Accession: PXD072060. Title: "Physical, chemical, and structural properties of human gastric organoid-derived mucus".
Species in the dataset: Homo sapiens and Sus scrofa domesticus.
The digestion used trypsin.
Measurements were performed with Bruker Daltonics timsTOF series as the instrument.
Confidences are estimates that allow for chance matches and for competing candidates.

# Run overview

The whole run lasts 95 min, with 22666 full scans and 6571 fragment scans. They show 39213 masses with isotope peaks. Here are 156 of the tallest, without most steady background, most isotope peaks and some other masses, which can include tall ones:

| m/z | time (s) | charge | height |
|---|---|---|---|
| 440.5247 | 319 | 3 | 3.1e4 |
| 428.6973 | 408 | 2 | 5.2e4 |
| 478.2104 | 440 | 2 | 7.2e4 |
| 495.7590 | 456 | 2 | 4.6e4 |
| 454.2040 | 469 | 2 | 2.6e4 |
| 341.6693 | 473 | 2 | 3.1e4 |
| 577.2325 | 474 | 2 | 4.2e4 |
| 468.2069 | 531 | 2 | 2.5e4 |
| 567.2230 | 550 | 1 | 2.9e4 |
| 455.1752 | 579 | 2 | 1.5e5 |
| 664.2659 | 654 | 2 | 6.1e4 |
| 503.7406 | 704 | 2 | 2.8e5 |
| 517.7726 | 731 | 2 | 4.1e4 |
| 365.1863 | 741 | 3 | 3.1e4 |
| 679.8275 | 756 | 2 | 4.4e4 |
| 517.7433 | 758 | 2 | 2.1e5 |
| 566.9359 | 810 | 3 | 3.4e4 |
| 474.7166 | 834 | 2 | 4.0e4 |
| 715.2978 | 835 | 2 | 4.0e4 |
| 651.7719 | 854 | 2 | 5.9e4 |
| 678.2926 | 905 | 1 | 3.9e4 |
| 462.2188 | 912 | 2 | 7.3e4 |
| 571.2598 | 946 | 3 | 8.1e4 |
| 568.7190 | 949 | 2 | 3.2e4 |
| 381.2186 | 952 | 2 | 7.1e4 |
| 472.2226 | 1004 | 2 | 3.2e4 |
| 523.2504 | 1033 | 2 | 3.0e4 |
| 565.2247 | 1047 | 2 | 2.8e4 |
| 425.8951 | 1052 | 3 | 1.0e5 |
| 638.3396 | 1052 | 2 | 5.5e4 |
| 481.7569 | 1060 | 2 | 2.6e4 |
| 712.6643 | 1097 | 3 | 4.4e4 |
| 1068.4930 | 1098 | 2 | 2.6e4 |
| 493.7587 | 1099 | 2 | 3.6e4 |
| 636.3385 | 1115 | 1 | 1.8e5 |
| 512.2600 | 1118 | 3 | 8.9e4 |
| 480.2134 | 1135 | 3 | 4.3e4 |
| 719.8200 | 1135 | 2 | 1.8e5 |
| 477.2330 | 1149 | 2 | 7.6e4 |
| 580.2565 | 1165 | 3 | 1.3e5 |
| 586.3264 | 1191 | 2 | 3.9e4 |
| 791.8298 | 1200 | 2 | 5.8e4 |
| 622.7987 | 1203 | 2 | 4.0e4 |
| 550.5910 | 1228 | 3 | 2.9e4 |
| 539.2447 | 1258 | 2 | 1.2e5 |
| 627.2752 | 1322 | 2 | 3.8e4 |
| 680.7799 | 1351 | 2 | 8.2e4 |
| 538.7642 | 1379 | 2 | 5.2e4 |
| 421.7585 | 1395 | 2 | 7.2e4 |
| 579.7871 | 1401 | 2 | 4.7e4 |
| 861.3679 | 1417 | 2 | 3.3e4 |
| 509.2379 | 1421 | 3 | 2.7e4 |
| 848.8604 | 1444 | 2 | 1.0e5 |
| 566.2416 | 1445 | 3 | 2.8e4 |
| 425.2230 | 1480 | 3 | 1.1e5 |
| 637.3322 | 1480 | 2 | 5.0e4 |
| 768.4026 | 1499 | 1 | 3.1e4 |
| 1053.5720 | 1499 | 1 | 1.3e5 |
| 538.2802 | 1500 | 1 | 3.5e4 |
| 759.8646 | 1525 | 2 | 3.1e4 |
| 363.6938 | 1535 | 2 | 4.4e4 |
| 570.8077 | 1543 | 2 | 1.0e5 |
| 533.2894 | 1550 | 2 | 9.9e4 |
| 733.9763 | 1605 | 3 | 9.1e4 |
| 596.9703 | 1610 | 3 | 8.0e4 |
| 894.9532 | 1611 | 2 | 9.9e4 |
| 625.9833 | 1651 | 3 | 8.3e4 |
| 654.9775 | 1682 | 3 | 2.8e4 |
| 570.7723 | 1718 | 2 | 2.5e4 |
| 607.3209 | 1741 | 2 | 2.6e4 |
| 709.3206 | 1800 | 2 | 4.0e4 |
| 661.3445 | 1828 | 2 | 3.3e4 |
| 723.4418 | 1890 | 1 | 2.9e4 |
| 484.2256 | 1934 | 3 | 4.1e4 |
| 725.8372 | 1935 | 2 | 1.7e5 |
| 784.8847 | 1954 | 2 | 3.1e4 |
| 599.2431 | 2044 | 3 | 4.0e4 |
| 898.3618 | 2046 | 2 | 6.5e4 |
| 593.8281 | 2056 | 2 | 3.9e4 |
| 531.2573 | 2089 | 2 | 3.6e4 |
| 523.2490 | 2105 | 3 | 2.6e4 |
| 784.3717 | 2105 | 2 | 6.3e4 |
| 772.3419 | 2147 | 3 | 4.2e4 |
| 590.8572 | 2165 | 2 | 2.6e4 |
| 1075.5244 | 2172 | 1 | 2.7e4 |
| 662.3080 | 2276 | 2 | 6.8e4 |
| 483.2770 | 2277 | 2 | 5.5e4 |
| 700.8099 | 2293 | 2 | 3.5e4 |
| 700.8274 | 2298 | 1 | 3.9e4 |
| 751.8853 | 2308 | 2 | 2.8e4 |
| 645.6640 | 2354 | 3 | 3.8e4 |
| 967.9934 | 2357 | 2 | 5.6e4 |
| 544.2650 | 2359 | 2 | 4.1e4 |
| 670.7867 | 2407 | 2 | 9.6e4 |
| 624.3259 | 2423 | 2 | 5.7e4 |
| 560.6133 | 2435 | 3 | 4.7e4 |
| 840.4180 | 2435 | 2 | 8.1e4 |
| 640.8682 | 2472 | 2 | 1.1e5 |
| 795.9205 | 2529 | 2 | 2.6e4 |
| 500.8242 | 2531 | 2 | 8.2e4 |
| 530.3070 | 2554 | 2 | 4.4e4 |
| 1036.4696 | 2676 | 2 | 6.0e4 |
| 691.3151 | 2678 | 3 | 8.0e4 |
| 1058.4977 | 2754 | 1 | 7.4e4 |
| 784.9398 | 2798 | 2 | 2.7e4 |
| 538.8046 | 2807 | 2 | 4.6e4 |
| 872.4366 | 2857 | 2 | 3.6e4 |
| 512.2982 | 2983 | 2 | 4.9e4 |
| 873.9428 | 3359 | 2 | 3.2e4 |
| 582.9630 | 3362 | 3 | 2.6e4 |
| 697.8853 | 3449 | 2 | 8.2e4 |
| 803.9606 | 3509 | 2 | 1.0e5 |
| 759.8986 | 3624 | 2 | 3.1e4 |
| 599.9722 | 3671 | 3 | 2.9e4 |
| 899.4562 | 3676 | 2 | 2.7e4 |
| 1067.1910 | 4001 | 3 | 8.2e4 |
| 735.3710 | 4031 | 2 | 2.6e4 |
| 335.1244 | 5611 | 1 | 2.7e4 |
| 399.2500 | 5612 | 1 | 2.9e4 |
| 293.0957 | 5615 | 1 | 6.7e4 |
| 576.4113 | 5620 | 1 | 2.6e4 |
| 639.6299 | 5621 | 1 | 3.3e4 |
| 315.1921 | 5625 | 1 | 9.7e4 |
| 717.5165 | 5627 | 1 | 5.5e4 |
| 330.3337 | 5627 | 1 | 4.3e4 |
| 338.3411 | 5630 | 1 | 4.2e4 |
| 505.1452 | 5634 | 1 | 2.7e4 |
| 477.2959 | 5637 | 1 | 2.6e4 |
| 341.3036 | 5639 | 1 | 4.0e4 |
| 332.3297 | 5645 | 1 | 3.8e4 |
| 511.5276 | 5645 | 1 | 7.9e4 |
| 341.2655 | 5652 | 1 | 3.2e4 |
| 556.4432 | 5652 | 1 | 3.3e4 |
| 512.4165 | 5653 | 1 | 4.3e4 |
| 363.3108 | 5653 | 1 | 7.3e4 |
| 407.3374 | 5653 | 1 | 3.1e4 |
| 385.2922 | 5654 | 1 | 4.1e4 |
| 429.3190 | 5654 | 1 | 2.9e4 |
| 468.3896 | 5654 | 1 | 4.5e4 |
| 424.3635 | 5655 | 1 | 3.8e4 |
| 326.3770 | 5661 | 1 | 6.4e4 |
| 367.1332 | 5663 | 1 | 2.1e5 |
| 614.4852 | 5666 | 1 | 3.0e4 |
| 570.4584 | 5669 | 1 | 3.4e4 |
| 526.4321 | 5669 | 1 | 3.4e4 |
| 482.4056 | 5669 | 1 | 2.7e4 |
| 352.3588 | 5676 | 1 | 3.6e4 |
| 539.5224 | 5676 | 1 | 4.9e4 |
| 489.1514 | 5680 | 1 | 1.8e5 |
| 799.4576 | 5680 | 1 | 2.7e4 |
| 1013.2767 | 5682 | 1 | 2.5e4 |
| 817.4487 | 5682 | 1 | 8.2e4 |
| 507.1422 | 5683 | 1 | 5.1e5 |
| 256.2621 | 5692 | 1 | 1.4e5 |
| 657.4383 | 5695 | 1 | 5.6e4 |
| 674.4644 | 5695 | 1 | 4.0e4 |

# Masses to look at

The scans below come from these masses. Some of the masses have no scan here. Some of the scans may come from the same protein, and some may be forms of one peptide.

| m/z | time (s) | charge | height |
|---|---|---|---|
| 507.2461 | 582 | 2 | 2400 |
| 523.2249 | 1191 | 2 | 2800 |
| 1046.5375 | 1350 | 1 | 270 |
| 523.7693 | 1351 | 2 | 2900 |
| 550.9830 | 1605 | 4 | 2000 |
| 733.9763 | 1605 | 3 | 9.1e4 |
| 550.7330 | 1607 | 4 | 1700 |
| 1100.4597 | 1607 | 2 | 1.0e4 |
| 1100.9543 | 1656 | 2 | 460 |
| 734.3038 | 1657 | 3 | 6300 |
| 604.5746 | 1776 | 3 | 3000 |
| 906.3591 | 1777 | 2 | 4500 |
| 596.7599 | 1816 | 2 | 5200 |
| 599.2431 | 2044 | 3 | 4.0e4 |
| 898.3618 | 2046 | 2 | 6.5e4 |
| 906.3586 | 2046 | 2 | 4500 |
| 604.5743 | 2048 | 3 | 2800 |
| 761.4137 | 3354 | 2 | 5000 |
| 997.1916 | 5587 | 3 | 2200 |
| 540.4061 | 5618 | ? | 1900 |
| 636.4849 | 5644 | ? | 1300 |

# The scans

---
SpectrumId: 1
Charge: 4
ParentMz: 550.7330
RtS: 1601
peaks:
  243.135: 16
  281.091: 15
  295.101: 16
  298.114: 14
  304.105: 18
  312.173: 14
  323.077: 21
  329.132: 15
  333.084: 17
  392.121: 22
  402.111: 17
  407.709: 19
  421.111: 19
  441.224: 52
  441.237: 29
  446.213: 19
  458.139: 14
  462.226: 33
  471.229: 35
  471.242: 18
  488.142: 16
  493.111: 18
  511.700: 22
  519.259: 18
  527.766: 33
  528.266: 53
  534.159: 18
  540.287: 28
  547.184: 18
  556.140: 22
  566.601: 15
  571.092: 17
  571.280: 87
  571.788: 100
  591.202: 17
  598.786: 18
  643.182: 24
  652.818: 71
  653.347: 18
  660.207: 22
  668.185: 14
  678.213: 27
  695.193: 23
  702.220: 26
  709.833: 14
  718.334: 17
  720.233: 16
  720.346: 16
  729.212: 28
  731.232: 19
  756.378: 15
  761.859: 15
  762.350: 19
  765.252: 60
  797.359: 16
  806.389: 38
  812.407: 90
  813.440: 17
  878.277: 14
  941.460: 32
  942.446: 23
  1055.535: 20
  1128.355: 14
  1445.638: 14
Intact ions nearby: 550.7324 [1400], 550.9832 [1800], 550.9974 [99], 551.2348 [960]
Peak assignments:
ion	m/z
y_2	312.17
y_3	441.22
y_4	540.29
y_7	812.41
y_8	941.46
y_8^2+	471.23
y_9^2+	527.77
y_10^2+	571.28
y_11^2+	652.82
y_12^2+	718.33
y_13^2+	761.86
b_7	678.21
b_8	765.25
y_8-H2O^2+	462.23
y_9-NH3^2+	519.26
y_12-NH3^2+	709.83
b_7-H2O	660.21
b_9-H2O	878.28
b_11-H2O	1128.36
a_3	304.11
internal LE	243.14
Possible peptides:
  GNC[+57.0215]GDSSSMYSLEGNTVEHR, 99%

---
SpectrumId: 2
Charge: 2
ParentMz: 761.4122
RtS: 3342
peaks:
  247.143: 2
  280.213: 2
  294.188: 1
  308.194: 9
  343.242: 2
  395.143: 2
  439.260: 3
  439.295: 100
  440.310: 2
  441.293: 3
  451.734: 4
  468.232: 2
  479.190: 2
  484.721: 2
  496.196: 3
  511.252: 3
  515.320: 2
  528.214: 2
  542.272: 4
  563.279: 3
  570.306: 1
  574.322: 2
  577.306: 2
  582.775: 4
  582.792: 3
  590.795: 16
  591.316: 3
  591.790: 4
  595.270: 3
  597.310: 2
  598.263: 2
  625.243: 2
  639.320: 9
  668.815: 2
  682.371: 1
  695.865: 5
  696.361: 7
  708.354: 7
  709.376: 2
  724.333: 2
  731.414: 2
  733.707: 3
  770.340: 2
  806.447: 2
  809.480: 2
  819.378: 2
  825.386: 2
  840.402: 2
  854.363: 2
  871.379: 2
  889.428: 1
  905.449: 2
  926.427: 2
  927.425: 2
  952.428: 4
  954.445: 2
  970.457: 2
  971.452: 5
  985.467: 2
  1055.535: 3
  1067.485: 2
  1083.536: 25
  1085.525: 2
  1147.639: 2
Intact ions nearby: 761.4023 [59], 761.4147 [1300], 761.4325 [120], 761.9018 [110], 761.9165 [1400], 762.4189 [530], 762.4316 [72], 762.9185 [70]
Peak assignments:
ion	m/z
y_4	439.30
b_2	247.14
b_6	770.34
b_7	871.38
b_8	970.46
b_9	1083.54
b_9^2+	542.27
b_10^2+	590.80
b_11^2+	639.32
b_12^2+	695.87
b_8-H2O	952.43
a_9	1055.54
internal PC[+57.0215]HT	496.20
internal PC[+57.0215]HTV	595.27
internal PC[+57.0215]HTVI	708.35
b_12^2+ iso1	696.36
Possible peptides:
  VFEPC[+57.0215]HTVIPPLL, 99%

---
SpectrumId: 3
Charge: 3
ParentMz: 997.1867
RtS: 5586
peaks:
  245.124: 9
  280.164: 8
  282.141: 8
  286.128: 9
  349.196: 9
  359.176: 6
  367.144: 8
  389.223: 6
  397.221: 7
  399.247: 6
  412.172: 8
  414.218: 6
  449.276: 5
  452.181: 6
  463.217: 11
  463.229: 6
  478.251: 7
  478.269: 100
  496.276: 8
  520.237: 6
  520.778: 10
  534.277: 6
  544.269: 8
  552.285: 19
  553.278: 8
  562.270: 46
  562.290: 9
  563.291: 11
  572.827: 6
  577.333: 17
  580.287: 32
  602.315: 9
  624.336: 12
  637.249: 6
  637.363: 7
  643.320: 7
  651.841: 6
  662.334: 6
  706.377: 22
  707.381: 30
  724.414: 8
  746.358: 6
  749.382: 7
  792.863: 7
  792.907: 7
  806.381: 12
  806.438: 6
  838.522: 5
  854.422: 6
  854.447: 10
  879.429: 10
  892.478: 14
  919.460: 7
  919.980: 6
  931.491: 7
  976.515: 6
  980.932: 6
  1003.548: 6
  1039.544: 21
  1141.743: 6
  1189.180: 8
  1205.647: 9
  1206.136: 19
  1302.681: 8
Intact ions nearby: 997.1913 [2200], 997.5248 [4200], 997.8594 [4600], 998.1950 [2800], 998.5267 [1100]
Peak assignments:
ion	m/z
y_4	478.27
y_5	577.33
y_6	706.38
y_8	892.48
y_9	1039.54
y_22^2+	1205.65
b_5	580.29
b_7	806.38
b_8	919.46
b_12	1302.68
y_5-H2O^2+	280.16
b_5-H2O	562.27
a_5	552.29
internal QVM	359.18
internal FSVE	463.22
internal PELGV	496.28
internal PELGVQ	624.34
Possible peptides:
  MYATIPELGVQVMFSGLIFSVEVPFSK, 90%

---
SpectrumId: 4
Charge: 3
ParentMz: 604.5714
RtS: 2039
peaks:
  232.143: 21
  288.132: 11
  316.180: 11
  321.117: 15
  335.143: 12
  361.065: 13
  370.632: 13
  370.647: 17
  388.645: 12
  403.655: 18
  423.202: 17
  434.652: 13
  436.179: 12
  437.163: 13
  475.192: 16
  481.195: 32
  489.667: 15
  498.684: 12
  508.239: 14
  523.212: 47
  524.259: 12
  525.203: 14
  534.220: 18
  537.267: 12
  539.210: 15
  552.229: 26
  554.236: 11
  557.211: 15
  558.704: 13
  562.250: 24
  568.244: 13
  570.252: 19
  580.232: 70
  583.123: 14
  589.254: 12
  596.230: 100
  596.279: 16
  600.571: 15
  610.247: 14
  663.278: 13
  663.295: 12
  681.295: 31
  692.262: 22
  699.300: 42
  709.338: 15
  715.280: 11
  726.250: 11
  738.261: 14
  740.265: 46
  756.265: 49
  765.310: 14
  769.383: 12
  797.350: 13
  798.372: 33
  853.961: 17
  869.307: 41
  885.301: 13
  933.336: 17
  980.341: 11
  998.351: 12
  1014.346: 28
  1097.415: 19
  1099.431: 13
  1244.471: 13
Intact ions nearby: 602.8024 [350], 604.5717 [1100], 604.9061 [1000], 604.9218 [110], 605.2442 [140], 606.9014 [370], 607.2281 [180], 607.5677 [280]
Peak assignments:
ion	m/z
y_2	232.14
y_4	539.21
y_5	596.23
y_6	756.27
y_7	885.30
y_8	1014.35
y_9^2+	557.21
b_5	570.25
b_6	699.30
b_7	798.37
y_6-CH4SO	692.26
b_3-H2O	288.13
b_6-H2O	681.30
internal SYTE	481.20
Possible peptides:
  AFSYTEVEEC[+57.0215]GC[+57.0215]M[+15.9949]GR, 99%

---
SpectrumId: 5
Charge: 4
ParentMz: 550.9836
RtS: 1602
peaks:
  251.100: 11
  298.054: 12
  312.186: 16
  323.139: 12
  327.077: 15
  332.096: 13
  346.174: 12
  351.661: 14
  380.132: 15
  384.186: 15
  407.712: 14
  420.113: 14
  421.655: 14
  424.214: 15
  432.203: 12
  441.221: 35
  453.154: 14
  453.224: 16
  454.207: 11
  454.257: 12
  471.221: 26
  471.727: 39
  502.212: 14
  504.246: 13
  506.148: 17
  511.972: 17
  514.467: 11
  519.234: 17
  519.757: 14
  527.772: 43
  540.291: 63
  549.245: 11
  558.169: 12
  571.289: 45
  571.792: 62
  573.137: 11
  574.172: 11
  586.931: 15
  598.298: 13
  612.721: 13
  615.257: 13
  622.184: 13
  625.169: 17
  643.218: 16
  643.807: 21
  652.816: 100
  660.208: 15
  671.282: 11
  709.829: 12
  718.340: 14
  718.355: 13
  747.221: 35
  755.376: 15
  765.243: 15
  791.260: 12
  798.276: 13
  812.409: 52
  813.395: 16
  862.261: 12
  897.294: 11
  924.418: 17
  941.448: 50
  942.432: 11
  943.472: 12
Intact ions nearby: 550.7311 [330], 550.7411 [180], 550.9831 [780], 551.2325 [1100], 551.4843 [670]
Peak assignments:
ion	m/z
y_3	441.22
y_4	540.29
y_6	755.38
y_7	812.41
y_8	941.45
y_8^2+	471.22
y_9^2+	527.77
y_10^2+	571.29
y_11^2+	652.82
y_12^2+	718.34
b_3	332.10
b_8	765.24
y_8-NH3	924.42
y_11-H2O^2+	643.81
y_12-NH3^2+	709.83
b_7-H2O	660.21
y_8^2+ iso1	471.73
y_10^2+ iso1	571.79
Possible peptides:
  GNC[+57.0215]GDSSSMYSLEGNTVEHR selected as M+1, 98%

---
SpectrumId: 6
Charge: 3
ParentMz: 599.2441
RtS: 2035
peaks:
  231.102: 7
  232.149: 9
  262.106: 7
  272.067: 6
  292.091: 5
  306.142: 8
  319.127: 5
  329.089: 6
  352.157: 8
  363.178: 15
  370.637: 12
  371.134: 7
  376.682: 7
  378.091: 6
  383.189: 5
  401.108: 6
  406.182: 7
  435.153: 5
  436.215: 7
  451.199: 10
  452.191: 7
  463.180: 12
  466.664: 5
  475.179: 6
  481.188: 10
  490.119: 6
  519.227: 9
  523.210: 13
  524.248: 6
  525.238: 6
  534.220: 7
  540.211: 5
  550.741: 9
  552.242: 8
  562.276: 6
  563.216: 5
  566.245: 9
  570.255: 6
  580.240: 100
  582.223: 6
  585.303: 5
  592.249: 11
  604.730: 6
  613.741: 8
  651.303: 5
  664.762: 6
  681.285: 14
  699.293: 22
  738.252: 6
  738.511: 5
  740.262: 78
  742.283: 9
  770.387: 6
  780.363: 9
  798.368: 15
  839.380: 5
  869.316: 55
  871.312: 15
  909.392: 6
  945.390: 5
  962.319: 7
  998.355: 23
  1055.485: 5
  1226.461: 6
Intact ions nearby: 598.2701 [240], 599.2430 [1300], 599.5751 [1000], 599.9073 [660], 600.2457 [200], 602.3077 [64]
Compared with scan 4, this peptide measures about 15.98 Da lighter. Recurring here: scan 4's b_5, b_6 and b_7. Moved by the same mass: that scan's y_5 to 580.24, y_7 to 869.32, y_8 to 998.36.
Peak assignments:
ion	m/z
y_3	363.18
y_4	523.21
y_4^2+	262.11
y_5	580.24
y_6	740.26
y_6^2+	370.64
y_7	869.32
y_7^2+	435.15
y_8	998.36
y_10	1226.46
y_10^2+	613.74
b_3	306.14
b_5	570.26
b_6	699.29
b_7	798.37
y_5-NH3	563.22
y_9-H2O^2+	540.21
y_10-H2O^2+	604.73
b_4-H2O	451.20
b_5-H2O	552.24
b_6-H2O	681.29
b_7-H2O	780.36
b_8-H2O	909.39
internal C[+57.0215]GC[+57.0215]	378.09
Possible peptides:
  AFSYTEVEEC[+57.0215]GC[+57.0215]MGR, 99%

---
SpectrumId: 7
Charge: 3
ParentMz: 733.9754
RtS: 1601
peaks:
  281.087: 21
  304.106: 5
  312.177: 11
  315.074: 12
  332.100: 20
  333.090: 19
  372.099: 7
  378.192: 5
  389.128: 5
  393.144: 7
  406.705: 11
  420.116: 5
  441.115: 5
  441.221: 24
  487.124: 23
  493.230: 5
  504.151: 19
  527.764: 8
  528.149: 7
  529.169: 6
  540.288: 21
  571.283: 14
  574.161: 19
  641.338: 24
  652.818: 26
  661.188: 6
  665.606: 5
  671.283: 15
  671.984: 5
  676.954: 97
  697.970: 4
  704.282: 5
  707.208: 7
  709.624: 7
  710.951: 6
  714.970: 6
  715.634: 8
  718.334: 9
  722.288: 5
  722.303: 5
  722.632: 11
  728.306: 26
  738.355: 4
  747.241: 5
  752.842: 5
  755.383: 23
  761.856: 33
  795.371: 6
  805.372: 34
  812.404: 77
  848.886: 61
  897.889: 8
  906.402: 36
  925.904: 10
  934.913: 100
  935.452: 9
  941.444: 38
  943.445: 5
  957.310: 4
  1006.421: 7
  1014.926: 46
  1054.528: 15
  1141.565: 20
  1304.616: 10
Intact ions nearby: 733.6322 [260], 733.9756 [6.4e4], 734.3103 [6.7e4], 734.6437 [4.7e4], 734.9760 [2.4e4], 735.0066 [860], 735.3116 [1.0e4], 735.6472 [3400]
The same neutral mass as scan 1, in a different charge state and at about the same time. Recurring here: scan 1's y_4, y_7, y_8, y_9^2+, y_10^2+, y_11^2+, y_12^2+ and y_13^2+.
Peak assignments:
ion	m/z
y_2	312.18
y_3	441.22
y_4	540.29
y_5	641.34
y_6	755.38
y_6^2+	378.19
y_7	812.40
y_7^2+	406.71
y_8	941.44
y_9	1054.53
y_9^2+	527.76
y_10	1141.57
y_10^2+	571.28
y_11	1304.62
y_11^2+	652.82
y_12^2+	718.33
y_13^2+	761.86
y_14^2+	805.37
y_15^2+	848.89
y_16^2+	906.40
y_17^2+	934.91
y_18^2+	1014.93
y_18^3+	676.95
y_19^3+	714.97
b_3	332.10
b_4	389.13
b_5	504.15
y_6-NH3	738.36
y_7-NH3	795.37
y_13-H2O^2+	752.84
y_16-NH3^2+	897.89
y_17-H2O^2+	925.90
y_18-NH3^2+	1006.42
b_3-NH3	315.07
b_4-NH3	372.10
b_5-NH3	487.12
b_6-NH3	574.16
b_7-NH3	661.19
b_8-H2O	747.24
a_3	304.11
precursor-NH3^3+	728.31
internal SSSM	393.14
internal C[+57.0215]GDS	420.12
internal YSLE	493.23
Possible peptides:
  GNC[+57.0215]GDSSSMYSLEGNTVEHR, 99%

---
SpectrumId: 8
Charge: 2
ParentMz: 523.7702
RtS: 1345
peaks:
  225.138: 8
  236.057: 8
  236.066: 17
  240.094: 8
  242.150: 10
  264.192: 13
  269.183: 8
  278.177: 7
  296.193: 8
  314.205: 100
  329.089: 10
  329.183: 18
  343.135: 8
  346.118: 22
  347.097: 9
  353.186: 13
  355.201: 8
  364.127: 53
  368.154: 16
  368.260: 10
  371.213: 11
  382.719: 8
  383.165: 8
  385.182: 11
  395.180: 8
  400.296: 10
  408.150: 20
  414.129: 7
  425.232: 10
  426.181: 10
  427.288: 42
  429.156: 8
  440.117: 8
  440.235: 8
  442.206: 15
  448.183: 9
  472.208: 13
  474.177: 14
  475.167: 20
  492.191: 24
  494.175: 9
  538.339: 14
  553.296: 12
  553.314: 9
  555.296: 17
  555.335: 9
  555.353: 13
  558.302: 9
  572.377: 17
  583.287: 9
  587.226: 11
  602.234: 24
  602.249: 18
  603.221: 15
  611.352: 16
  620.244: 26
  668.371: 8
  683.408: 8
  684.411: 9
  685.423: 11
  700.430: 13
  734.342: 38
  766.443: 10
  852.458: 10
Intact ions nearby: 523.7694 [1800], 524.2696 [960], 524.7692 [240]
Peak assignments:
ion	m/z
y_2	236.07
y_3	364.13
y_4	492.19
y_5	620.24
b_3	314.21
b_4	427.29
b_5	555.35
b_6	683.41
y_3-H2O	346.12
y_3-NH3	347.10
y_4-H2O	474.18
y_4-NH3	475.17
y_5-NH3	603.22
b_3-H2O	296.19
internal QQQ	385.18
internal QQQG	442.21
Possible peptides:
  SLIIQQQGC[+57.0215], 99%

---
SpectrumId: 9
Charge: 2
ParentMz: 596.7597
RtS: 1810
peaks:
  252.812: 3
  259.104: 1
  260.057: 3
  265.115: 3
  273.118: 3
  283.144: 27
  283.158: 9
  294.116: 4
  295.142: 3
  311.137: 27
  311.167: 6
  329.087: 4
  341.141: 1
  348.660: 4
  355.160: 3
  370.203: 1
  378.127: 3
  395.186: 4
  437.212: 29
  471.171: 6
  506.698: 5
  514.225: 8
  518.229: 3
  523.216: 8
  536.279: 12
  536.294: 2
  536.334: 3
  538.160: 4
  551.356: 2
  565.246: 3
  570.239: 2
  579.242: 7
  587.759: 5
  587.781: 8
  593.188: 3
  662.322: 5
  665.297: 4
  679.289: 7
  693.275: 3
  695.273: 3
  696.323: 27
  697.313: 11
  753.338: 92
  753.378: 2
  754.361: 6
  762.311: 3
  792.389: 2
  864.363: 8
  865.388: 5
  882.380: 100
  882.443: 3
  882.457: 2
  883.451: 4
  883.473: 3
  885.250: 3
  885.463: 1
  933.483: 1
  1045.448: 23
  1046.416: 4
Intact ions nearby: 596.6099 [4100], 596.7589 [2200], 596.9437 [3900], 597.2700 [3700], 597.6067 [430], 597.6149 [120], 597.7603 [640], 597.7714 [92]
Peak assignments:
ion	m/z
y_3	437.21
y_4	536.28
y_5	696.32
y_5^2+	348.66
y_6	753.34
y_7	882.38
y_8	1045.45
y_8^2+	523.22
b_2	311.14
y_2-NH3	273.12
y_5-NH3	679.29
y_7-H2O	864.36
y_8-H2O^2+	514.23
a_2	283.14
precursor-H2O^2+	587.76
Possible peptides:
  FYEGC[+57.0215]VFDR, 99%

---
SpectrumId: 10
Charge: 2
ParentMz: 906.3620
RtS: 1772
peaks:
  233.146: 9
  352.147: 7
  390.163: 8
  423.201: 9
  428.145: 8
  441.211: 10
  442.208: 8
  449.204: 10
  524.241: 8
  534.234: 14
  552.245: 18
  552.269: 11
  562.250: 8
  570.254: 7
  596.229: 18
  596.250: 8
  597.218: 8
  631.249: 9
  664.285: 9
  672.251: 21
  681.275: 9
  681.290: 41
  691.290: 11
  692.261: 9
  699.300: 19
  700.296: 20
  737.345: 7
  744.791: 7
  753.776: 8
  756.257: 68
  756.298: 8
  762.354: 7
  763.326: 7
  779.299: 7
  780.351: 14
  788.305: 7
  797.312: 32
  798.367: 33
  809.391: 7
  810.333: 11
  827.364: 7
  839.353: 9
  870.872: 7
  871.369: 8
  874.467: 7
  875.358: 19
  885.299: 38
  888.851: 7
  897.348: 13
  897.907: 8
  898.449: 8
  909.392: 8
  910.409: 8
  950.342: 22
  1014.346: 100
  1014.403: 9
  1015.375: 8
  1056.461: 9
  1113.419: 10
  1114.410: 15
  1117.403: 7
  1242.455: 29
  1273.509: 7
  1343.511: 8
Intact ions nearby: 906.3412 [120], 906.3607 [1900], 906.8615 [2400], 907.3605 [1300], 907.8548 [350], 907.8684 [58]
The same neutral mass as scan 4, in a different charge state, but 4 min earlier. Recurring here: that scan's b_5, b_6, b_7, y_5, y_6, y_7 and y_8.
Peak assignments:
ion	m/z
y_5	596.23
y_6	756.26
y_7	885.30
y_8	1014.35
y_9	1113.42
y_10	1242.46
y_11	1343.51
y_11^2+	672.25
y_12^2+	753.78
y_13^2+	797.31
b_5	570.25
b_6	699.30
b_7	798.37
b_9	1056.46
b_11	1273.51
y_6-CH4SO	692.26
y_8-CH4SO	950.34
y_12-H2O^2+	744.79
y_13-H2O^2+	788.31
b_5-H2O	552.25
b_6-H2O	681.29
b_7-H2O	780.35
b_8-H2O	909.39
precursor-H2O^2+	897.35
Possible peptides:
  AFSYTEVEEC[+57.0215]GC[+57.0215]M[+15.9949]GR, 99%

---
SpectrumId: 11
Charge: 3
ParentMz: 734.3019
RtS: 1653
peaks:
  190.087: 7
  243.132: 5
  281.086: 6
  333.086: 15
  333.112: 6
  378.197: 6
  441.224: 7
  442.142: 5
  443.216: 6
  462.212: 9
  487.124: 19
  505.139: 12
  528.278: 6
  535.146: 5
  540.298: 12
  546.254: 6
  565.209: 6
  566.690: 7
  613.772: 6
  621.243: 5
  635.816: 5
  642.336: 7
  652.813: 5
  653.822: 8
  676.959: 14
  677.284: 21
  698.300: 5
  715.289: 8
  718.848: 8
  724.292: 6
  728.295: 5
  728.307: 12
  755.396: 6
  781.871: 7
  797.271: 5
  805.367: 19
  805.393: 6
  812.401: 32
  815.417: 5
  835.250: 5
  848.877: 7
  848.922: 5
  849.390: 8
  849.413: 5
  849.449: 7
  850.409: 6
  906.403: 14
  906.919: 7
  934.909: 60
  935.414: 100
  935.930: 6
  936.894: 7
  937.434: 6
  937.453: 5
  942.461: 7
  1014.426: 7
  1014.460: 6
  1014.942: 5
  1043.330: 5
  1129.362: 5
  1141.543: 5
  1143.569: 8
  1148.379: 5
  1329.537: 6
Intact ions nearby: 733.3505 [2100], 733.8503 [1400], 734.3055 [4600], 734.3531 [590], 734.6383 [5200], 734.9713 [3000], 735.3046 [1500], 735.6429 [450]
Against scan 7, the neutral mass is about 0.98 Da heavier. The peaks in common include scan 7's y_7, y_10, y_11^2+, y_14^2+, y_15^2+, y_16^2+, y_17^2+ and y_18^2+. Moved by the same mass, divided by the ion's charge: scan 7's b_3 to 333.09, b_5 to 505.14, y_19^3+ to 715.29.
Peak assignments:
ion	m/z
y_3	441.22
y_4	540.30
y_6^2+	378.20
y_7	812.40
y_10	1141.54
y_11^2+	652.81
y_14^2+	805.37
y_15^2+	848.88
y_16^2+	906.40
y_17^2+	934.91
y_18^2+	1014.94
y_19^3+	715.29
b_3	333.09
b_5	505.14
y_8-H2O^2+	462.21
b_5-H2O	487.12
b_11-H2O	1129.36
precursor-H2O^3+	728.30
y_17^2+ iso1	935.41
Possible peptides:
  GN[+0.9840]C[+57.0215]GDSSSMYSLEGNTVEHR, 95%

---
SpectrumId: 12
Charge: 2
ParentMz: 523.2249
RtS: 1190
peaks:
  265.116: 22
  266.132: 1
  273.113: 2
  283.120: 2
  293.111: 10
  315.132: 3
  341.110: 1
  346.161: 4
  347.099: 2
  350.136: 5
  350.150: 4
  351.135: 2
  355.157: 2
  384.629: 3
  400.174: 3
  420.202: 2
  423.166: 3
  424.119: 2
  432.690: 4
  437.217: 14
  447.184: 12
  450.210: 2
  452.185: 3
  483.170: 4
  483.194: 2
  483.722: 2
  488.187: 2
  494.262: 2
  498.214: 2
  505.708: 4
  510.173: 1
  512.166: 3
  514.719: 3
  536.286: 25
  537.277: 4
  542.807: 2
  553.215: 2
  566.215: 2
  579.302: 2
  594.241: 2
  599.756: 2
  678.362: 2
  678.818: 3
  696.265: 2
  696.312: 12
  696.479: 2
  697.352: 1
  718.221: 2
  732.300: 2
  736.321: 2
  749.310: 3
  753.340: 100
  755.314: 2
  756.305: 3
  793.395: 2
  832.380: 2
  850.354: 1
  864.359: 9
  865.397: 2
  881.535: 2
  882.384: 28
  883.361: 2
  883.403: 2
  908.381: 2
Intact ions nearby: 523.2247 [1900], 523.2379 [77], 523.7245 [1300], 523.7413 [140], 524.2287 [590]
Compared with scan 9, the neutral mass is about 147.07 Da lighter. The peaks in common include scan 9's y_3, y_4, y_5, y_6 and y_7.
Peak assignments:
ion	m/z
y_3	437.22
y_4	536.29
y_5	696.31
y_6	753.34
y_7	882.38
b_2	293.11
b_3	350.14
b_4	510.17
b_6	756.31
y_6-NH3	736.32
y_7-H2O	864.36
y_7-H2O^2+	432.69
a_2	265.12
precursor-NH3^2+	514.72
Possible peptides:
  YEGC[+57.0215]VFDR, 99%

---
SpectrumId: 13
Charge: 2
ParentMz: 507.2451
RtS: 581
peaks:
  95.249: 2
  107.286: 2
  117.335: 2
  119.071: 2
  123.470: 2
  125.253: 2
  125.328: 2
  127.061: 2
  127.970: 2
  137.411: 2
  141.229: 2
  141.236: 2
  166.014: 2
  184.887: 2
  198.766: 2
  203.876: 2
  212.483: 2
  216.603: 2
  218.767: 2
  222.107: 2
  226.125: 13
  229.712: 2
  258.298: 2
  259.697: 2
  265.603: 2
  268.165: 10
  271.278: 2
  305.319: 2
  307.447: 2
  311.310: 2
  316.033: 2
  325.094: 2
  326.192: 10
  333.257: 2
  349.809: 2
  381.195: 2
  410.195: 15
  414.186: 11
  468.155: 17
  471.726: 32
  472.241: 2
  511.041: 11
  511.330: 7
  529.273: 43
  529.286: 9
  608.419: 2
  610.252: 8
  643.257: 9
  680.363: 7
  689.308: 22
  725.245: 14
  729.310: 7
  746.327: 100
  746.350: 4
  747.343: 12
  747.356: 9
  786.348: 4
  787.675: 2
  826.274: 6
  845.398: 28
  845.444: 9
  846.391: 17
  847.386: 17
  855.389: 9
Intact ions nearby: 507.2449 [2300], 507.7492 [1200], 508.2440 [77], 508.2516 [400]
Peak assignments:
ion	m/z
y_5	529.27
y_6	689.31
y_7	746.33
y_8	845.40
y_9^2+	471.73
b_3	268.17
y_7-NH3	729.31
Possible peptides:
  APVGC[+57.0215]PEGAR, 99%

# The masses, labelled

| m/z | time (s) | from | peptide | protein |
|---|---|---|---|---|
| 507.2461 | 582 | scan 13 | APVGC[+57.0215]PEGAR | MUC5AC |
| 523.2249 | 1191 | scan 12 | YEGC[+57.0215]VFDR | MUC5AC |
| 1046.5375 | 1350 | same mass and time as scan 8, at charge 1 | SLIIQQQGC[+57.0215] | MUC5AC |
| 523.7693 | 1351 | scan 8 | SLIIQQQGC[+57.0215] | MUC5AC |
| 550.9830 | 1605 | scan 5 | GNC[+57.0215]GDSSSMYSLEGNTVEHR selected as M+1 | MUC5AC |
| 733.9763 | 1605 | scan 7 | GNC[+57.0215]GDSSSMYSLEGNTVEHR | MUC5AC |
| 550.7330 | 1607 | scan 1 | GNC[+57.0215]GDSSSMYSLEGNTVEHR | MUC5AC |
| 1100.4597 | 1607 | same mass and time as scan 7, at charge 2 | GNC[+57.0215]GDSSSMYSLEGNTVEHR | MUC5AC |
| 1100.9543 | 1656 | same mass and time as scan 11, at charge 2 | GN[+0.9840]C[+57.0215]GDSSSMYSLEGNTVEHR | MUC5AC |
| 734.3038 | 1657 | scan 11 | GN[+0.9840]C[+57.0215]GDSSSMYSLEGNTVEHR | MUC5AC |
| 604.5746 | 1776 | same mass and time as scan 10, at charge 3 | AFSYTEVEEC[+57.0215]GC[+57.0215]M[+15.9949]GR | MUC5AC |
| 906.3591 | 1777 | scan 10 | AFSYTEVEEC[+57.0215]GC[+57.0215]M[+15.9949]GR | MUC5AC |
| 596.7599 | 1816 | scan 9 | FYEGC[+57.0215]VFDR | MUC5AC |
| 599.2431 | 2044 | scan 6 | AFSYTEVEEC[+57.0215]GC[+57.0215]MGR | MUC5AC |
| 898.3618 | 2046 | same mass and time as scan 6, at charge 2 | AFSYTEVEEC[+57.0215]GC[+57.0215]MGR | MUC5AC |
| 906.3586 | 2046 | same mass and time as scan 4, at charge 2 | AFSYTEVEEC[+57.0215]GC[+57.0215]M[+15.9949]GR | MUC5AC |
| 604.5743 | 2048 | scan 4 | AFSYTEVEEC[+57.0215]GC[+57.0215]M[+15.9949]GR | MUC5AC |
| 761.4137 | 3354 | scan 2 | VFEPC[+57.0215]HTVIPPLL | MUC5AC |
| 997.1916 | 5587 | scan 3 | MYATIPELGVQVMFSGLIFSVEVPFSK | MUC5AC |
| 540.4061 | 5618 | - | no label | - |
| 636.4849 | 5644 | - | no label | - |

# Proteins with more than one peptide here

- Scans 1, 2, 3, 4, 5, 6, 7, 8, 9, 10, 11, 12 and 13: 8 peptides of Mucin-5AC (MUC5AC, P98088). These scans cover residues 5028-5054, 5154-5175, 5353-5362, 5538-5546, 5559-5578 and 5603-5617 of its 5654 residues.